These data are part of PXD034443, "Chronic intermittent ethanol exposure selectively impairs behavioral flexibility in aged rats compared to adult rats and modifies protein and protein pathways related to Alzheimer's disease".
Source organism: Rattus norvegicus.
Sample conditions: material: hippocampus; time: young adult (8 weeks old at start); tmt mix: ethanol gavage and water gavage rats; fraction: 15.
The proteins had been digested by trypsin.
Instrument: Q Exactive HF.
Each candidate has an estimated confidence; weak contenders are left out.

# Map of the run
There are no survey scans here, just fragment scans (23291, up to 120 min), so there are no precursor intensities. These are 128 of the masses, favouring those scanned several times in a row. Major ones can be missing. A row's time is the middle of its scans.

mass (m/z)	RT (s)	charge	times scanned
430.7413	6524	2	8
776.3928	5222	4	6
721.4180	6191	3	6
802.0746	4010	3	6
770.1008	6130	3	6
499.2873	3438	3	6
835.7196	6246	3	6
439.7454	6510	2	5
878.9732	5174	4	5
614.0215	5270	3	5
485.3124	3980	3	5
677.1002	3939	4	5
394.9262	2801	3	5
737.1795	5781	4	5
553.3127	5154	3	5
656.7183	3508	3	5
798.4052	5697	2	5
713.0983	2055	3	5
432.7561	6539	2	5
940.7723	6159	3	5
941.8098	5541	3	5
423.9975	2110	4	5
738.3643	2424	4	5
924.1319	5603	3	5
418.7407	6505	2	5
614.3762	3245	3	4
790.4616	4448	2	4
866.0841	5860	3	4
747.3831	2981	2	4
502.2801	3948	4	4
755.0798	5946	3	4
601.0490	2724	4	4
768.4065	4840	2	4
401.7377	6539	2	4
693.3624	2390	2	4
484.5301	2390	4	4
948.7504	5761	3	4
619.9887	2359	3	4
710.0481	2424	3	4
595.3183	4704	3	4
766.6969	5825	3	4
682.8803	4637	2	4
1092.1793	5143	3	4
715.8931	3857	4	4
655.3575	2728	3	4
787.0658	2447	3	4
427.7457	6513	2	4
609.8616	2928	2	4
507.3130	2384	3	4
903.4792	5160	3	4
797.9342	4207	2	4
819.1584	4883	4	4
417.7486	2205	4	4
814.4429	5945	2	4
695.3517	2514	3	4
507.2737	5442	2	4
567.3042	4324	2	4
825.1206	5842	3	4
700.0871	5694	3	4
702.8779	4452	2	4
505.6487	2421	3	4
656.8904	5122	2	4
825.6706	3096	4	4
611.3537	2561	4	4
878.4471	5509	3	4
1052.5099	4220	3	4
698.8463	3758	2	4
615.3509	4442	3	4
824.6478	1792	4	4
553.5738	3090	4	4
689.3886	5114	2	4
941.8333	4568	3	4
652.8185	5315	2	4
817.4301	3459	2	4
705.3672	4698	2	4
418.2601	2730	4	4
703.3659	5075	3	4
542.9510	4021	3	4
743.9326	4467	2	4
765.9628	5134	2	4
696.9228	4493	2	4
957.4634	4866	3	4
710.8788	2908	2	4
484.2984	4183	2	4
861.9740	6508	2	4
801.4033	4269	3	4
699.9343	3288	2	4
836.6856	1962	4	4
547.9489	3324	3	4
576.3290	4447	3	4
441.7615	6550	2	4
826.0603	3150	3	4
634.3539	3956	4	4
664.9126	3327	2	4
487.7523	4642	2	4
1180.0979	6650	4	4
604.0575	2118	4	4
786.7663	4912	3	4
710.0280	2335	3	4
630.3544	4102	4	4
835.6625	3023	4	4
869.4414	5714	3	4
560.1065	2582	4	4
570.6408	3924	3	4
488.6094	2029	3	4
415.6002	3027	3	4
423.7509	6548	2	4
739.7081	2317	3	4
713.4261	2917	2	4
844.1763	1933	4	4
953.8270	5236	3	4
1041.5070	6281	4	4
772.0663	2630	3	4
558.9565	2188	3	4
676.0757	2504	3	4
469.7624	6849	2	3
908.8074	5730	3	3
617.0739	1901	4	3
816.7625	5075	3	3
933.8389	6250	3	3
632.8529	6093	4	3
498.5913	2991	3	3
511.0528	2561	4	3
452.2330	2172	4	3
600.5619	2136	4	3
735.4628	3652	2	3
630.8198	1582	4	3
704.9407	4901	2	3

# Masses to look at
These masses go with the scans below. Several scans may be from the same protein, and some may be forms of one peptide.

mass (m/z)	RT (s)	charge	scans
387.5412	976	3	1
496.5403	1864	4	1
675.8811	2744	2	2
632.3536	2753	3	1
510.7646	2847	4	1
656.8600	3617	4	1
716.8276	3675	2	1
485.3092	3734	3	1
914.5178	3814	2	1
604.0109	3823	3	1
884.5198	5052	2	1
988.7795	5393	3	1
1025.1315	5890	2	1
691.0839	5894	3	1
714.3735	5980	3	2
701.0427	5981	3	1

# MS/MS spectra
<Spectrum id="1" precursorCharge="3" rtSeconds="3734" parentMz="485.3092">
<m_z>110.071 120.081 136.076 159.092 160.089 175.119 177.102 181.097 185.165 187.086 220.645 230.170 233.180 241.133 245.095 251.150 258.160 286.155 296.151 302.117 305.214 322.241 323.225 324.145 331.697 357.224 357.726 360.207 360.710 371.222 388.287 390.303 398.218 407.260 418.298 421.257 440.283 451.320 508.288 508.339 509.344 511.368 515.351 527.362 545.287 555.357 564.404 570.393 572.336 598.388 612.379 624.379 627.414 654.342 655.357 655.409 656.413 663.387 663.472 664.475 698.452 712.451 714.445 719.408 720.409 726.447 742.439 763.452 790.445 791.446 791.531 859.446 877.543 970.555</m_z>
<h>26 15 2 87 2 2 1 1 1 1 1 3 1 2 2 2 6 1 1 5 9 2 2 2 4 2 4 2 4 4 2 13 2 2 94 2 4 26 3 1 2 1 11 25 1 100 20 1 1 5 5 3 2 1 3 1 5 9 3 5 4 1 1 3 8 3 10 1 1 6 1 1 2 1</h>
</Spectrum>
Interpretation: (+304.21)-LPM(+15.99)GAVIK(+304.21) at M+1, very strong
Peak labels: 302.12 -> internal-PM(+15.99)G; 305.21 -> tag ion; 390.30 -> a1; 418.30 -> b1; 451.32 -> y1; 515.35 -> b2; 564.40 -> y2; 598.39 -> b3-CH4SO; 655.41 -> b4-CH4SO; 656.41 -> b4-CH4SO 13C; 663.47 -> y3; 664.48 -> y3 13C; 719.41 -> b4; 720.41 -> b4 13C; 726.45 -> b5-CH4SO; 790.45 -> b5; 791.45 -> b5 13C; 791.53 -> y5

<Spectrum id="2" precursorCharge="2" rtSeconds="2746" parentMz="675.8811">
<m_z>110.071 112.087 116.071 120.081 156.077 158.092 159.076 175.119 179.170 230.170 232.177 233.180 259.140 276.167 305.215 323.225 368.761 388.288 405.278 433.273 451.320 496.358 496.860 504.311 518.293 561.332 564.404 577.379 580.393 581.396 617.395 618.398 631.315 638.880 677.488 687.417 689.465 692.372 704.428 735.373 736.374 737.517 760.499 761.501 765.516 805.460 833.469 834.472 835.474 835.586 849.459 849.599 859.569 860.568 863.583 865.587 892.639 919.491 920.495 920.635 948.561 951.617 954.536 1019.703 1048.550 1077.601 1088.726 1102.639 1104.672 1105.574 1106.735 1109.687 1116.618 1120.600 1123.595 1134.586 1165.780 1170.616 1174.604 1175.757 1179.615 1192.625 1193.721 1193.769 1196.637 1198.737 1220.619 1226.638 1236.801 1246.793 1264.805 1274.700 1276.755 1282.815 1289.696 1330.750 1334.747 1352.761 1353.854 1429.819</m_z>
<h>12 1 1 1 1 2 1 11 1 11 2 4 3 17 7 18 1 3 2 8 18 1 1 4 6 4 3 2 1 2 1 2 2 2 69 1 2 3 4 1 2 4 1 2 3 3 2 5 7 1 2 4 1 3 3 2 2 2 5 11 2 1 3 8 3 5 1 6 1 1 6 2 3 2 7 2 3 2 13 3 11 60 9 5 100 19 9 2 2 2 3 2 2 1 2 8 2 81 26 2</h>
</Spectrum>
Interpretation: (+304.21)-QALSEIETR, strong
Peak labels: 112.09 -> imm(R-NH3); 158.09 -> y1-NH3; 175.12 -> y1; 259.14 -> y2-NH3; 276.17 -> y2; 305.22 -> tag ion; 405.28 -> a1; 433.27 -> b1; 504.31 -> b2; 518.29 -> y4; 617.40 -> b3; 704.43 -> b4; 833.47 -> b5

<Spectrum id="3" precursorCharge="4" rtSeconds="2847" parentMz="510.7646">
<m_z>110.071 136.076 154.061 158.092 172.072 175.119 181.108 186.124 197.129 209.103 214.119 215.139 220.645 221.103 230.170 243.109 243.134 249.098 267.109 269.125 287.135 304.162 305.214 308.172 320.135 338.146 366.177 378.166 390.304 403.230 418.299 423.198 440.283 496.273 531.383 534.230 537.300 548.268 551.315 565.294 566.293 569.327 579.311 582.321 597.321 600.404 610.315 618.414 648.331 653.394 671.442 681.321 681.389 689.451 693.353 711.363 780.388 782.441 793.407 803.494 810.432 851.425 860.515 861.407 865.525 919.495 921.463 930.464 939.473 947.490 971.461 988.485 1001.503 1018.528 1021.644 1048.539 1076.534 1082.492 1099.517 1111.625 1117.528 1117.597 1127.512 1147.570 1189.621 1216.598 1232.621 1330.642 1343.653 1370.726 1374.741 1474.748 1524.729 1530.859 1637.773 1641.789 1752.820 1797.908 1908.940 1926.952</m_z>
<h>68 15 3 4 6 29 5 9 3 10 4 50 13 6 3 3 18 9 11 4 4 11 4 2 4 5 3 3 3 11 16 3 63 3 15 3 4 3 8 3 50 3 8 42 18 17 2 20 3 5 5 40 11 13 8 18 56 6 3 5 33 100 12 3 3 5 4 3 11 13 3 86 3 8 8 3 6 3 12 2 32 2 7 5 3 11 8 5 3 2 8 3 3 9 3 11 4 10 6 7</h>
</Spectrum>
Interpretation: (+304.21)-IEYNVEHAVDYVER, very strong
Peak labels: 110.07 -> imm(H); 136.08 -> imm(Y); 158.09 -> y1-NH3; 175.12 -> y1; 181.11 -> internal-HA-CO; 186.12 -> internal-NV-CO; 209.10 -> internal-HA; 214.12 -> internal-NV; 249.10 -> internal-EH-H2O; 267.11 -> internal-EH; 287.14 -> y2-NH3; 304.16 -> y2; 305.21 -> tag ion; 308.17 -> internal-HAV; 320.14 -> internal-EHA-H2O; 338.15 -> internal-EHA; 366.18 -> internal-VEH; 378.17 -> internal-VDY; 390.30 -> a1; 403.23 -> y3; 418.30 -> b1; 423.20 -> internal-HAVD; 566.29 -> y4; 681.32 -> y5; 780.39 -> y6; 851.43 -> y7; 971.46 -> y8-NH3; 988.49 -> y8; 1099.52 -> y9-H2O; 1117.53 -> y9; 1189.62 -> b7; 1216.60 -> y10; 1330.64 -> y11; 1474.75 -> b10

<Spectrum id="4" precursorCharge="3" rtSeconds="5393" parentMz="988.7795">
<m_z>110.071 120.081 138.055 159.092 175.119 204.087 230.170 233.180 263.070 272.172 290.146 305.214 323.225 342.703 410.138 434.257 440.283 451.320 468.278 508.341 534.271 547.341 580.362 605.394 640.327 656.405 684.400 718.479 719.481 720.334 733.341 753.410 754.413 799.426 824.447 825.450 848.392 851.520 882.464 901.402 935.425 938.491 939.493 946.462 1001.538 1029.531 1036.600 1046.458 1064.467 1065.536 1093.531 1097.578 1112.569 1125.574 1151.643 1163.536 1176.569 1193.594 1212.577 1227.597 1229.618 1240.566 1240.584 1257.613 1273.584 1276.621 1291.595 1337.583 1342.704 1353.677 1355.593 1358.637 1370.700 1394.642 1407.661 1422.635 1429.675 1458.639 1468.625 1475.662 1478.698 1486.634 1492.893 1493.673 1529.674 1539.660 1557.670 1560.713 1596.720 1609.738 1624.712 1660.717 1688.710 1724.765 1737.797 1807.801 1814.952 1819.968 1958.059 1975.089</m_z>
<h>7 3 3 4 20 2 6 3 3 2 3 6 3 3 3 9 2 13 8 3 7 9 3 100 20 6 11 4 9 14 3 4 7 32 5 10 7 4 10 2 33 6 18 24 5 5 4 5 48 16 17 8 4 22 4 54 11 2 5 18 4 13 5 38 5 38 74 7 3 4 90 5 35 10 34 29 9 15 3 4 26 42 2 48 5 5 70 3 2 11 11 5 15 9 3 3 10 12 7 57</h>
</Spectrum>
Interpretation: (+304.21)-ELHDM(+15.99)FM(+15.99)DMAMLVESQGEMIDR, very strong
Peak labels: 110.07 -> imm(H); 120.08 -> imm(F); 175.12 -> y1; 263.07 -> internal-DM(+15.99); 290.15 -> y2; 305.21 -> tag ion; 342.70 -> b3^2; 410.14 -> internal-DM(+15.99)F; 434.26 -> b1; 534.27 -> y4; 547.34 -> b2; 656.41 -> a3; 684.40 -> b3; 720.33 -> y6; 799.43 -> b4; 848.39 -> y7; 882.46 -> b5-CH4SO; 901.40 -> b12^2; 935.43 -> y8; 946.46 -> b5; 1029.53 -> b6-CH4SO; 1046.46 -> y9-H2O; 1064.47 -> y9; 1065.54 -> a6; 1093.53 -> b6; 1163.54 -> y10; 1176.57 -> b7-CH4SO; 1212.58 -> a7; 1240.57 -> b7; 1276.62 -> y11; 1291.60 -> b8-CH4SO; 1337.58 -> b8-H2O; 1355.59 -> b8; 1407.66 -> y12; 1422.64 -> b9-CH4SO; 1458.64 -> a9; 1468.63 -> b9-H2O; 1478.70 -> y13; 1486.63 -> b9; 1493.67 -> b10-CH4SO; 1529.67 -> a10; 1539.66 -> b10-H2O; 1557.67 -> b10; 1609.74 -> y14; 1624.71 -> b11-CH4SO; 1660.72 -> a11; 1688.71 -> b11; 1724.77 -> y15; 1737.80 -> b12-CH4SO; 1807.80 -> y16-CH4SO

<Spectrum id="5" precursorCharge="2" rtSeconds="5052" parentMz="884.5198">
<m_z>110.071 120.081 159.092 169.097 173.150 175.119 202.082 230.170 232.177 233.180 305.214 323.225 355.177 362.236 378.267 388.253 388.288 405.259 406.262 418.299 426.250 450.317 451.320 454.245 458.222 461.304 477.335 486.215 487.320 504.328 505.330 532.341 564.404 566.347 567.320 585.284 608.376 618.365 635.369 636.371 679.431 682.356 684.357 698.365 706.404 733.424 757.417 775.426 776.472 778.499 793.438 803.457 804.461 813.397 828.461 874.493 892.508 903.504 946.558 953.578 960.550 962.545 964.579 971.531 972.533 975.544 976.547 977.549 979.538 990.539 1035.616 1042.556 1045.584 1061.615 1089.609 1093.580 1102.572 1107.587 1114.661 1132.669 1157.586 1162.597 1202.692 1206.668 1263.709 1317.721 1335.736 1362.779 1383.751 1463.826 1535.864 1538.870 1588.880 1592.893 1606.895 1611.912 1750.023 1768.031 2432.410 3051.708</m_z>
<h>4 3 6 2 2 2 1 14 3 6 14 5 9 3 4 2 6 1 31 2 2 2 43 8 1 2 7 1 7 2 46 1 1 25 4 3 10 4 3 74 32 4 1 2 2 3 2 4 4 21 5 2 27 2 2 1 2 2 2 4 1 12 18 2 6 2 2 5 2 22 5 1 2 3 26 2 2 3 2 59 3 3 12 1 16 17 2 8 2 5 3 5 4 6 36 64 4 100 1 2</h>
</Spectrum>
Interpretation: (+304.21)-TVMPAWVIDK(+304.21), very strong
Peak labels: 159.09 -> imm(W); 169.10 -> internal-PA; 305.21 -> tag ion; 355.18 -> internal-PAW; 378.27 -> a1; 406.26 -> b1; 451.32 -> y1; 454.25 -> internal-PAWV; 477.34 -> a2; 486.22 -> internal-MPAW; 487.32 -> b2-H2O; 505.33 -> b2; 566.35 -> y2; 608.38 -> a3; 618.37 -> b3-H2O; 636.37 -> b3; 679.43 -> y3; 682.36 -> internal-PAWVID; 733.42 -> b4; 778.50 -> y4; 804.46 -> b5; 962.55 -> a6; 964.58 -> y5; 972.53 -> b6-H2O; 990.54 -> b6; 1035.62 -> y6; 1061.62 -> a7; 1089.61 -> b7; 1114.66 -> y7-H2O; 1132.67 -> y7; 1202.69 -> b8; 1263.71 -> y8; 1317.72 -> b9; 1362.78 -> y9; 1768.03 -> precursor

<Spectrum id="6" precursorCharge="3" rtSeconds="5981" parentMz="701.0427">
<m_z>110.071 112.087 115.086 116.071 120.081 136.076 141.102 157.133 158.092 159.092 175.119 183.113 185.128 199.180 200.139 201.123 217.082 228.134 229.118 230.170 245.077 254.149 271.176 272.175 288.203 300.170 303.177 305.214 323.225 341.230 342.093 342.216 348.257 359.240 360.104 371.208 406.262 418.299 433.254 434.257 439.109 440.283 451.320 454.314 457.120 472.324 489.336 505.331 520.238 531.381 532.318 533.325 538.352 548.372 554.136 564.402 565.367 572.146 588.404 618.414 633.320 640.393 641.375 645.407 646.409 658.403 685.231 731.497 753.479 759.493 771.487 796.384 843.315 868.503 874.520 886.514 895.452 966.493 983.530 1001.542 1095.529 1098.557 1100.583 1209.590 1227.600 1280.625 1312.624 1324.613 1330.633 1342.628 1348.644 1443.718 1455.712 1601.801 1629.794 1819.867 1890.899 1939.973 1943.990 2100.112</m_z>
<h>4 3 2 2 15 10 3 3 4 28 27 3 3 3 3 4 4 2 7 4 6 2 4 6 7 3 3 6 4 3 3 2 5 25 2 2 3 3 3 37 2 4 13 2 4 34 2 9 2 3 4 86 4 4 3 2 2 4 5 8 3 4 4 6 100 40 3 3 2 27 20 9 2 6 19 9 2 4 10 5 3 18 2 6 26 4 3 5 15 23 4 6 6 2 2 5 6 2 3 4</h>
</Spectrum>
Interpretation: (+304.21)-EVLLDED(-18.01)DDLWIALR, moderate; (+304.21)-EVLLDEDD(-18.01)DLWIALR, very weak
Positional isomers that this scan does not fully resolve.
Peak labels for the first candidate: 112.09 -> imm(R-NH3); 157.13 -> internal-IA-CO; 158.09 -> y1-NH3; 159.09 -> imm(W); 175.12 -> y1; 185.13 -> internal-IA; 201.12 -> internal-LD-CO; 217.08 -> internal-DE-CO; 229.12 -> internal-LD; 245.08 -> internal-DE; 271.18 -> y2-NH3; 272.18 -> internal-LW-CO; 288.20 -> y2; 300.17 -> internal-LW; 305.21 -> tag ion; 341.23 -> y3-H2O; 342.09 -> internal-DED(-18.01); 342.22 -> y3-NH3; 359.24 -> y3; 371.21 -> internal-WIA; 406.26 -> a1; 434.26 -> b1; 454.31 -> y4-H2O; 457.12 -> internal-DED(-18.01)D; 472.32 -> y4; 505.33 -> a2; 533.33 -> b2; 618.41 -> a3; 641.38 -> y5-NH3; 646.41 -> b3; 658.40 -> y5; 731.50 -> a4; 759.49 -> b4; 771.49 -> y6; 868.50 -> y7-H2O; 874.52 -> b5; 886.51 -> y7; 983.53 -> y8-H2O; 1001.54 -> y8; 1098.56 -> y9; 1100.58 -> b7; 1209.59 -> y10-H2O; 1227.60 -> y10; 1312.62 -> b9-H2O; 1324.61 -> y11-H2O; 1330.63 -> b9; 1342.63 -> y11; 1443.72 -> b10; 1455.71 -> y12; 1601.80 -> a11; 1629.79 -> b11

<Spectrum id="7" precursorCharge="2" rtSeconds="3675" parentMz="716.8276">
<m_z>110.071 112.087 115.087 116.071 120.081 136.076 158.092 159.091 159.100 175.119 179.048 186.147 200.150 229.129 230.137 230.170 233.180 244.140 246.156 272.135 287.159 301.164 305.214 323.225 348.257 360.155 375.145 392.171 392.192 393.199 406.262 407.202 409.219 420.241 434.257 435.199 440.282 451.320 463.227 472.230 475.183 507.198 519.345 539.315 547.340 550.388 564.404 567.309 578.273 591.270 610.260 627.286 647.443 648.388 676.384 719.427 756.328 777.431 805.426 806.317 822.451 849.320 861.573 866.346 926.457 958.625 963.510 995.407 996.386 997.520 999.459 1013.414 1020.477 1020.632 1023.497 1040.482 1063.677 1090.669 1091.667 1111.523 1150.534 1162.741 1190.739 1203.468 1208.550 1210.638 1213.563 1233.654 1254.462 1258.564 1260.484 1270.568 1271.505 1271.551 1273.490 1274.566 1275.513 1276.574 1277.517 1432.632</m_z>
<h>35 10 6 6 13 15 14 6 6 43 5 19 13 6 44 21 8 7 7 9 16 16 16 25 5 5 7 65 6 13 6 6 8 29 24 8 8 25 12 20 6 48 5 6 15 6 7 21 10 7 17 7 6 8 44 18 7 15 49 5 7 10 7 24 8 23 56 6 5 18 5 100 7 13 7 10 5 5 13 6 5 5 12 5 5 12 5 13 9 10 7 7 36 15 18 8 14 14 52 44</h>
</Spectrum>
Interpretation: (+304.21)-DFPFDDC(+57.02)GR, very strong
Peak labels: 112.09 -> imm(R-NH3); 120.08 -> imm(F); 158.09 -> y1-NH3; 175.12 -> y1; 305.21 -> tag ion; 360.16 -> internal-PFD; 375.15 -> y3-NH3; 392.17 -> y3; 420.24 -> b1; 475.18 -> internal-PFDD; 507.20 -> y4; 539.32 -> a2; 567.31 -> b2; 849.32 -> y7-NH3; 866.35 -> y7; 926.46 -> b5; 995.41 -> y8-H2O; 996.39 -> y8-NH3; 1013.41 -> y8
Probable co-eluting peptide: (+304.21)-K(+304.21)GPEAVPPSLLK(+304.21), charge 3, m/z 716.79; its peaks: 451.32 -> y1; 564.40 -> y2; 861.57 -> y5; 958.63 -> y6; 1020.63 -> b4; 1091.67 -> b5; 1190.74 -> b6

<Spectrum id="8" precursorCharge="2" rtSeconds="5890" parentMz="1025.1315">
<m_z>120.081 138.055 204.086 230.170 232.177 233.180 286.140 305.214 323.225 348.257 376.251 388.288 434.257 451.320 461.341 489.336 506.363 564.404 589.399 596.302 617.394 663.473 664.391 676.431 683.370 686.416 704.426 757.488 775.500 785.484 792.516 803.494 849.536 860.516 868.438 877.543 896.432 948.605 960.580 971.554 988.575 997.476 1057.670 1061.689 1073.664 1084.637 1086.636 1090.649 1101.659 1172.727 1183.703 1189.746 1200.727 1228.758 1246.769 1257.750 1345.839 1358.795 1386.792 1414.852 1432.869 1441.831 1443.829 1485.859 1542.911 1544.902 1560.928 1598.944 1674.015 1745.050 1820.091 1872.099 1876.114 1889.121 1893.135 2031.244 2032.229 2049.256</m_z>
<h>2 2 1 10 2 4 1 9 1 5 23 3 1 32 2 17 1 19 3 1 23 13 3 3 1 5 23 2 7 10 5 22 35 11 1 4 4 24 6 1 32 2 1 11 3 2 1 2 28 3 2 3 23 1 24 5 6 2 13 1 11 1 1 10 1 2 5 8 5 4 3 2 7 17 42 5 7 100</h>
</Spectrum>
Interpretation: (+304.21)-ALQSVGQIVGEVLK(+304.21), very strong
Peak labels: 286.14 -> internal-VGE; 305.21 -> tag ion; 348.26 -> a1; 376.25 -> b1; 451.32 -> y1; 461.34 -> a2; 489.34 -> b2; 564.40 -> y2; 589.40 -> a3; 617.39 -> b3; 663.47 -> y3; 676.43 -> a4; 686.42 -> b4-H2O; 704.43 -> b4; 775.50 -> a5; 785.48 -> b5-H2O; 792.52 -> y4; 803.49 -> b5; 849.54 -> y5; 860.52 -> b6; 948.61 -> y6; 960.58 -> a7; 971.55 -> b7-NH3; 988.58 -> b7; 1061.69 -> y7; 1073.66 -> a8; 1084.64 -> b8-NH3; 1101.66 -> b8; 1172.73 -> y8-NH3; 1183.70 -> b9-NH3; 1189.75 -> y8; 1200.73 -> b9; 1228.76 -> y9-H2O; 1246.77 -> y9; 1257.75 -> b10; 1345.84 -> y10; 1358.80 -> a11; 1386.79 -> b11; 1414.85 -> y11-H2O; 1432.87 -> y11; 1485.86 -> b12; 1542.91 -> y12-H2O; 1560.93 -> y12; 1598.94 -> b13; 1674.02 -> y13; 2049.26 -> precursor

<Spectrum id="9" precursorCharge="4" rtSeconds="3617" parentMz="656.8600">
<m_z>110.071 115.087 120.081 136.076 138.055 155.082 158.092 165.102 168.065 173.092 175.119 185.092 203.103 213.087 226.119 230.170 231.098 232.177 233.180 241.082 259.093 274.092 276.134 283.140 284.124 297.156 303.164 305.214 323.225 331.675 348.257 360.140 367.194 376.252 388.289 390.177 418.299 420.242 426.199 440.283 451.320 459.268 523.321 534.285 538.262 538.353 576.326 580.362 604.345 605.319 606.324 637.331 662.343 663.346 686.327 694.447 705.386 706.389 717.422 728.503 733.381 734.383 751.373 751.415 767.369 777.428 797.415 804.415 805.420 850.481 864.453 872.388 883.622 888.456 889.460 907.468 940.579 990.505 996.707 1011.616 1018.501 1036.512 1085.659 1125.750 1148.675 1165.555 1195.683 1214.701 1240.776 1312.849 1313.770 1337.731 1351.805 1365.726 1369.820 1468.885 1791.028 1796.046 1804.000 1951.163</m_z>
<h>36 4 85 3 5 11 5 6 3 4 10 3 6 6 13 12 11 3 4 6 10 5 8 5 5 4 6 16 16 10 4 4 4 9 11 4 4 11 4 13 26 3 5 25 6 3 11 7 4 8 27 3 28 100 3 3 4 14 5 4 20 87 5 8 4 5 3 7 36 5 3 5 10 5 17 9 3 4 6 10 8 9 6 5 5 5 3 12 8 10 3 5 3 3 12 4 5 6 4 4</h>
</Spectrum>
Interpretation: FQNPQAEGVNAVEDEIK(+304.21)K(+304.21), very strong
Peak labels: 120.08 -> imm(F); 276.13 -> b2; 305.21 -> tag ion; 390.18 -> b3; 451.32 -> y1; 686.33 -> b6; 872.39 -> b8; 883.62 -> y2; 996.71 -> y3; 1125.75 -> y4; 1240.78 -> y5; 1351.81 -> y6-H2O; 1369.82 -> y6; 1468.89 -> y7

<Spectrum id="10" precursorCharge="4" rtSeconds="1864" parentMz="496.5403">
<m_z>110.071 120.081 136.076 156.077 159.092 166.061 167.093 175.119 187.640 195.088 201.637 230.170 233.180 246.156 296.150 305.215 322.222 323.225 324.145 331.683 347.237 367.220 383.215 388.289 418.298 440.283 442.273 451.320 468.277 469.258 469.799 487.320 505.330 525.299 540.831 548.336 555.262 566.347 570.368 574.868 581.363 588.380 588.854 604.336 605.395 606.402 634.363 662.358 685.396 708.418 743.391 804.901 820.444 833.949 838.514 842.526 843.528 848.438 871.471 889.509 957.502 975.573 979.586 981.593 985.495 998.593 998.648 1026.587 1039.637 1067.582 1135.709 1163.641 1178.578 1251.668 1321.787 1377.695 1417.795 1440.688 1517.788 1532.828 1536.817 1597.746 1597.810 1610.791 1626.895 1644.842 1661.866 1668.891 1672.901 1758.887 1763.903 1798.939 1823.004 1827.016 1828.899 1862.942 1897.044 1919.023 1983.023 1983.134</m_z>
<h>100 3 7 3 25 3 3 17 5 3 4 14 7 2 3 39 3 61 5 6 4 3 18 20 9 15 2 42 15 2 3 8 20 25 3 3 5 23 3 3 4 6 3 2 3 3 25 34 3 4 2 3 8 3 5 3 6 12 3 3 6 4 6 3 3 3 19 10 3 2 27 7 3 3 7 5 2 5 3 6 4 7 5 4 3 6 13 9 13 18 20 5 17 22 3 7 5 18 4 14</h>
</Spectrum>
Interpretation: (+304.21)-YGHWHK(+304.21)N(+0.98)K(+304.21), very strong
Peak labels: 110.07 -> imm(H); 136.08 -> imm(Y); 159.09 -> imm(W); 305.22 -> tag ion; 331.68 -> b3^2; 440.28 -> a1; 451.32 -> y1; 468.28 -> b1; 525.30 -> b2; 548.34 -> y2-H2O; 566.35 -> y2; 634.36 -> a3; 662.36 -> b3; 685.40 -> internal-HK(+304.21)N(+0.98); 820.44 -> a4; 848.44 -> b4; 871.47 -> internal-WHK(+304.21)N(+0.98); 957.50 -> a5; 985.50 -> b5; 998.65 -> y3; 1135.71 -> y4; 1321.79 -> y5; 1417.80 -> b6; 1532.83 -> b7; 1983.13 -> precursor

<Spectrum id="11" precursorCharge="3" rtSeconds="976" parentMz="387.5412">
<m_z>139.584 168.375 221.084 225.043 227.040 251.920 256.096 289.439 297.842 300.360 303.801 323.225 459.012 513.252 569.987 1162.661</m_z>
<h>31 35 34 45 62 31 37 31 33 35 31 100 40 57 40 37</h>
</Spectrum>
Interpretation: (+304.21)-NTQGGHSR, weak
Peak labels: 513.25 -> y5

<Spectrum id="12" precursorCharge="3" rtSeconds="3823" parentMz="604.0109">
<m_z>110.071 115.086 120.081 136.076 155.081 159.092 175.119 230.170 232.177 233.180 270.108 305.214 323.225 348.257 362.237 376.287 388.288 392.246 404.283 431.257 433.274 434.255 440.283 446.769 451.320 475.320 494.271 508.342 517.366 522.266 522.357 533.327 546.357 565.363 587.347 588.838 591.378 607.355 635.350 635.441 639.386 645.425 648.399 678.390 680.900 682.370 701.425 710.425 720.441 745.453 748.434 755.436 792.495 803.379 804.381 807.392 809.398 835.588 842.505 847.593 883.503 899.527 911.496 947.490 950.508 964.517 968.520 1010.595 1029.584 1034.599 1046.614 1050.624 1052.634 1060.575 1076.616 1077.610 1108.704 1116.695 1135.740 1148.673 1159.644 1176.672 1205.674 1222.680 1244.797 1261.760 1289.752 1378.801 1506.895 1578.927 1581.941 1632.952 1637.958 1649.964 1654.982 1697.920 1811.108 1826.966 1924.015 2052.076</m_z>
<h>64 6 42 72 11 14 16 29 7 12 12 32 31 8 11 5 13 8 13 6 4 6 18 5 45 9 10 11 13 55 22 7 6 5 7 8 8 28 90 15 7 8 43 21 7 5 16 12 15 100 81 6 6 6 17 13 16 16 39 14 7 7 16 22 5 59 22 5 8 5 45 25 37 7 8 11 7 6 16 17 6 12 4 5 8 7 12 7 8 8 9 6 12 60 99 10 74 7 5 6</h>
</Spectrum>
Interpretation: (+304.21)-GC(+57.02)LLYGPPGT(-18.01)GK(+304.21), strong
Peak labels: 136.08 -> imm(Y); 305.21 -> tag ion; 362.24 -> b1; 451.32 -> y1; 494.27 -> a2; 508.34 -> y2; 522.27 -> b2; 591.38 -> y3; 607.36 -> a3; 635.35 -> b3; 648.40 -> y4; 720.44 -> a4; 745.45 -> y5; 748.43 -> b4; 842.51 -> y6; 883.50 -> a5; 899.53 -> y7; 911.50 -> b5; 950.51 -> b6-H2O; 968.52 -> b6

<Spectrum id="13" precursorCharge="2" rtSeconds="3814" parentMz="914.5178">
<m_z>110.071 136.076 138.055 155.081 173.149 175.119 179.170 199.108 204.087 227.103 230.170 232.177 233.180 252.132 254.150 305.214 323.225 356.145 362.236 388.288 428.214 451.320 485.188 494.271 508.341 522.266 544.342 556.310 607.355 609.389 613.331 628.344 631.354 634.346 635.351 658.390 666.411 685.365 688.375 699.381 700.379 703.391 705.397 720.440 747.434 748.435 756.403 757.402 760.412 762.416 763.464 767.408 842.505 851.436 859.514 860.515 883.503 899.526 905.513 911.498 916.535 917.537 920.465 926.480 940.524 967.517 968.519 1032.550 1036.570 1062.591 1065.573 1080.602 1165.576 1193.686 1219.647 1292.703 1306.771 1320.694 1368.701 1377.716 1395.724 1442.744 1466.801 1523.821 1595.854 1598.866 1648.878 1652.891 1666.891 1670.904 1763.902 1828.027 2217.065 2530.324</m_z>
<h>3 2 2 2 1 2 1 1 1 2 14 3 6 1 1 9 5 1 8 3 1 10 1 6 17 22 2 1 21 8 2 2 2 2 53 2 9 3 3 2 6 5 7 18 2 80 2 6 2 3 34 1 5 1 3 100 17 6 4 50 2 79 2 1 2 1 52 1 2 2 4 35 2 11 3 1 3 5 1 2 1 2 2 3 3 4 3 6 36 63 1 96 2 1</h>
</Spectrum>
Against scan 12, this peptide measures about 18.01 Da heavier. The peaks in common include scan 12's b1, b2, b3, b4, b5, b6, y1 and y2. Moved by the same mass: that scan's y3 to 609.39, y4 to 666.41, y5 to 763.46, y6 to 860.52, y7 to 917.54.
Interpretation: (+304.21)-GC(+57.02)LLYGPPGTGK(+304.21), very strong
Peak labels: 136.08 -> imm(Y); 155.08 -> internal-GP; 252.13 -> internal-GPP; 305.21 -> tag ion; 362.24 -> b1; 451.32 -> y1; 494.27 -> a2; 508.34 -> y2; 522.27 -> b2; 607.36 -> a3; 609.39 -> y3; 635.35 -> b3; 666.41 -> y4; 720.44 -> a4; 748.44 -> b4; 763.46 -> y5; 842.51 -> y6-H2O; 860.52 -> y6; 883.50 -> a5; 899.53 -> y7-H2O; 905.51 -> precursor-H2O^2; 911.50 -> b5; 917.54 -> y7; 940.52 -> a6; 968.52 -> b6; 1062.59 -> y8-H2O; 1065.57 -> b7; 1080.60 -> y8; 1193.69 -> y9; 1219.65 -> b9; 1292.70 -> a10; 1306.77 -> y10; 1320.69 -> b10; 1377.72 -> b11; 1466.80 -> y11; 1828.03 -> precursor

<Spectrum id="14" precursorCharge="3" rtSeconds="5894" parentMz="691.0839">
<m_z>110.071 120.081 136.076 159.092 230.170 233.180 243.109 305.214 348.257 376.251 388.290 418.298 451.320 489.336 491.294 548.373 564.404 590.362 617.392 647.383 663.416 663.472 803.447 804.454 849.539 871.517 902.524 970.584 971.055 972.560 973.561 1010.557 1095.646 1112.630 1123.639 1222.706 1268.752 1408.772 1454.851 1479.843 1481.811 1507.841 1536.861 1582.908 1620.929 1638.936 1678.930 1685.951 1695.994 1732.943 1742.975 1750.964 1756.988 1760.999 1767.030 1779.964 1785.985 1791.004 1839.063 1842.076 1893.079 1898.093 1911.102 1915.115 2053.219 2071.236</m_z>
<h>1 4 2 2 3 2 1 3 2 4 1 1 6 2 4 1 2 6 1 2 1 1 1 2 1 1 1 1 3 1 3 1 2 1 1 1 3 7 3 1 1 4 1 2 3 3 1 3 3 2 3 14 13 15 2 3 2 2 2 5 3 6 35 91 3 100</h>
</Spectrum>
Interpretation: no peptide assigned

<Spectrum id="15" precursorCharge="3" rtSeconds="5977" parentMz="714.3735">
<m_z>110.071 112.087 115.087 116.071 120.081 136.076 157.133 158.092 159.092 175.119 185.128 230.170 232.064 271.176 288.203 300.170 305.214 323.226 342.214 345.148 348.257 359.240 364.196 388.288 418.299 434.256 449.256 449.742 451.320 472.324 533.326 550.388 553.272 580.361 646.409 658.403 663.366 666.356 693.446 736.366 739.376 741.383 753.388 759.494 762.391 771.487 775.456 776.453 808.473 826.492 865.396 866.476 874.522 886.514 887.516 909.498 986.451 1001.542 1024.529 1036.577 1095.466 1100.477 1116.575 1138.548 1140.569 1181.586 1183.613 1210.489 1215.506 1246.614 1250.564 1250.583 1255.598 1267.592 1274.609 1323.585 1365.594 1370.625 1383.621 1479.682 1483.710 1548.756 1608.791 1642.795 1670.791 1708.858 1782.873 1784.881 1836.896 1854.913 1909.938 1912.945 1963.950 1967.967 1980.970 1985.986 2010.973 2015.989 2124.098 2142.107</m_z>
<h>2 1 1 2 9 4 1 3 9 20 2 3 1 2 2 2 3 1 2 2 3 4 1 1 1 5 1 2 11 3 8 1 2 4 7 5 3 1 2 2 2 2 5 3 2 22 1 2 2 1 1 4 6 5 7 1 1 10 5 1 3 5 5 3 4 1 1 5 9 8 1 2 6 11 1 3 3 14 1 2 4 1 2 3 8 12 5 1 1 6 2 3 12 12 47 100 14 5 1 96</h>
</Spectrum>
Interpretation: (+304.21)-EVLLDEDDDLWIALR, carrying a sodium ion in place of a proton (+21.982 Da) at an undetermined site, strong
Peak labels: 112.09 -> imm(R-NH3); 158.09 -> y1-NH3; 159.09 -> imm(W); 175.12 -> y1; 271.18 -> y2-NH3; 288.20 -> y2; 305.21 -> tag ion; 342.21 -> y3-NH3; 359.24 -> y3; 434.26 -> b1; 472.32 -> y4; 533.33 -> b2; 646.41 -> b3; 658.40 -> y5; 759.49 -> b4; 771.49 -> y6; 874.52 -> b5; 886.51 -> y7; 1001.54 -> y8; 1116.58 -> y9; 1140.57 -> b7; 1250.56 -> y10-NH3; 1255.60 -> b8; 1267.59 -> y10; 1365.59 -> y11-NH3; 1370.63 -> b9; 1483.71 -> b10; 1608.79 -> y13; 1782.87 -> b12

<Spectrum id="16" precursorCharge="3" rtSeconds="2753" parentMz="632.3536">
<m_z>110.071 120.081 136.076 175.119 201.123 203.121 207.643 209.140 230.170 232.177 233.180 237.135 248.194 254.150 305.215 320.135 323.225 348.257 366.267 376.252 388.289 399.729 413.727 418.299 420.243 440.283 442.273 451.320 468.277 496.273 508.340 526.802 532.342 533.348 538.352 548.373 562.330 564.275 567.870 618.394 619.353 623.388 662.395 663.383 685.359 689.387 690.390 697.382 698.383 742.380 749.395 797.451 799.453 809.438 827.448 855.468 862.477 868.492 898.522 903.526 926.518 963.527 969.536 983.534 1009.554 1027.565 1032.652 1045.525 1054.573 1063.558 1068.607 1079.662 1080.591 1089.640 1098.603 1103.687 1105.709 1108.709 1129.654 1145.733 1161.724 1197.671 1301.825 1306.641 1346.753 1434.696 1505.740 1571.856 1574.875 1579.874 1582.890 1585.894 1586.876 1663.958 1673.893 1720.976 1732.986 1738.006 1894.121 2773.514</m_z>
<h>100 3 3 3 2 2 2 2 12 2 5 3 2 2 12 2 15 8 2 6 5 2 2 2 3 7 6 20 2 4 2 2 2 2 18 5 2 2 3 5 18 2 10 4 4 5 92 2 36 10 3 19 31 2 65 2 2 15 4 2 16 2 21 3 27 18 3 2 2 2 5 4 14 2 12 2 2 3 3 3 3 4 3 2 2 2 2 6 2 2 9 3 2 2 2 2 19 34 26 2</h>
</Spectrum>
Interpretation: (+304.21)-AWGAHVTAVC(+57.02)SK(+304.21), very strong
Peak labels: 110.07 -> imm(H); 201.12 -> internal-VT; 209.14 -> internal-HV-CO; 237.14 -> internal-HV; 305.22 -> tag ion; 348.26 -> a1; 376.25 -> b1; 451.32 -> y1; 538.35 -> y2; 562.33 -> b2; 619.35 -> b3; 662.40 -> a4; 690.39 -> b4; 698.38 -> y3; 797.45 -> y4; 799.45 -> a5; 809.44 -> b5-H2O; 827.45 -> b5; 868.49 -> y5; 898.52 -> a6; 926.52 -> b6; 969.54 -> y6; 1009.55 -> b7-H2O; 1027.57 -> b7; 1068.61 -> y7; 1080.59 -> b8-H2O; 1098.60 -> b8; 1197.67 -> b9
Probable co-eluting peptide: (+304.21)-GC(+57.02)AGVITLNRPK(+304.21), charge 3, m/z 632.04; its peaks: 548.37 -> y2; 749.40 -> b5; 862.48 -> b6; 963.53 -> b7; 1032.65 -> y6; 1145.73 -> y7; 1301.83 -> y9; 1346.75 -> b10

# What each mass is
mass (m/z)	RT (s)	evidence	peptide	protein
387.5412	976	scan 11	(+304.21)-NTQGGHSR (uncertain)	Aak1, if the peptide is right
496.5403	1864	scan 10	(+304.21)-YGHWHK(+304.21)N(+0.98)K(+304.21)	Stxbp1
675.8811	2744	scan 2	(+304.21)-QALSEIETR	Stx1a
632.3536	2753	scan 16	(+304.21)-AWGAHVTAVC(+57.02)SK(+304.21)	Rtn4ip1
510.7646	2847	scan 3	(+304.21)-IEYNVEHAVDYVER	Stx1a
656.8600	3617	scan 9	FQNPQAEGVNAVEDEIK(+304.21)K(+304.21)	Aak1
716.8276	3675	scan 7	(+304.21)-DFPFDDC(+57.02)GR	Fcsk
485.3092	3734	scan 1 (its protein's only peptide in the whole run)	(+304.21)-LPM(+15.99)GAVIK(+304.21) at M+1	Maoa (rests on one peptide)
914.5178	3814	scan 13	(+304.21)-GC(+57.02)LLYGPPGTGK(+304.21)	Psmc6
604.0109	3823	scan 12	(+304.21)-GC(+57.02)LLYGPPGT(-18.01)GK(+304.21)	Psmc6
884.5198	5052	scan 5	(+304.21)-TVMPAWVIDK(+304.21)	Rtn4ip1
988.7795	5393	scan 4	(+304.21)-ELHDM(+15.99)FM(+15.99)DMAMLVESQGEMIDR	Stx1a
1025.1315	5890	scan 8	(+304.21)-ALQSVGQIVGEVLK(+304.21)	Psmc6
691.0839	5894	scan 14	unlabelled	-
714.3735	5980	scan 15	(+304.21)-EVLLDEDDDLWIALR and a sodium ion in place of a proton (+21.982 Da), position not fixed by the fragments	Stxbp1
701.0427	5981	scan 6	(+304.21)-EVLLDED(-18.01)DDLWIALR (uncertain)	Stxbp1, if the peptide is right

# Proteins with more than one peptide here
- Scans 2, 3 and 4: 3 peptides of Syntaxin-1A (Stx1a, P32851). These scans cover residues 190-198 and 211-246 of its 288 residues.
- Scans 5 and 16: 2 peptides of Reticulon 4 interacting protein 1 (Rtn4ip1, A0ABK0LH61). These scans cover residues 41-50 and 227-238 of its 410 residues.
- Scans 8, 12 and 13: 2 peptides of 26S proteasome regulatory subunit 10B (Psmc6, A6KDZ6). These scans cover residues 63-76 and 183-194 of its 403 residues.
- Scans 10 and 15: 2 peptides of Syntaxin-binding protein 1 (Stxbp1, P61765). These scans cover residues 278-292 and 519-526 of its 594 residues. Scan 6 may belong here too.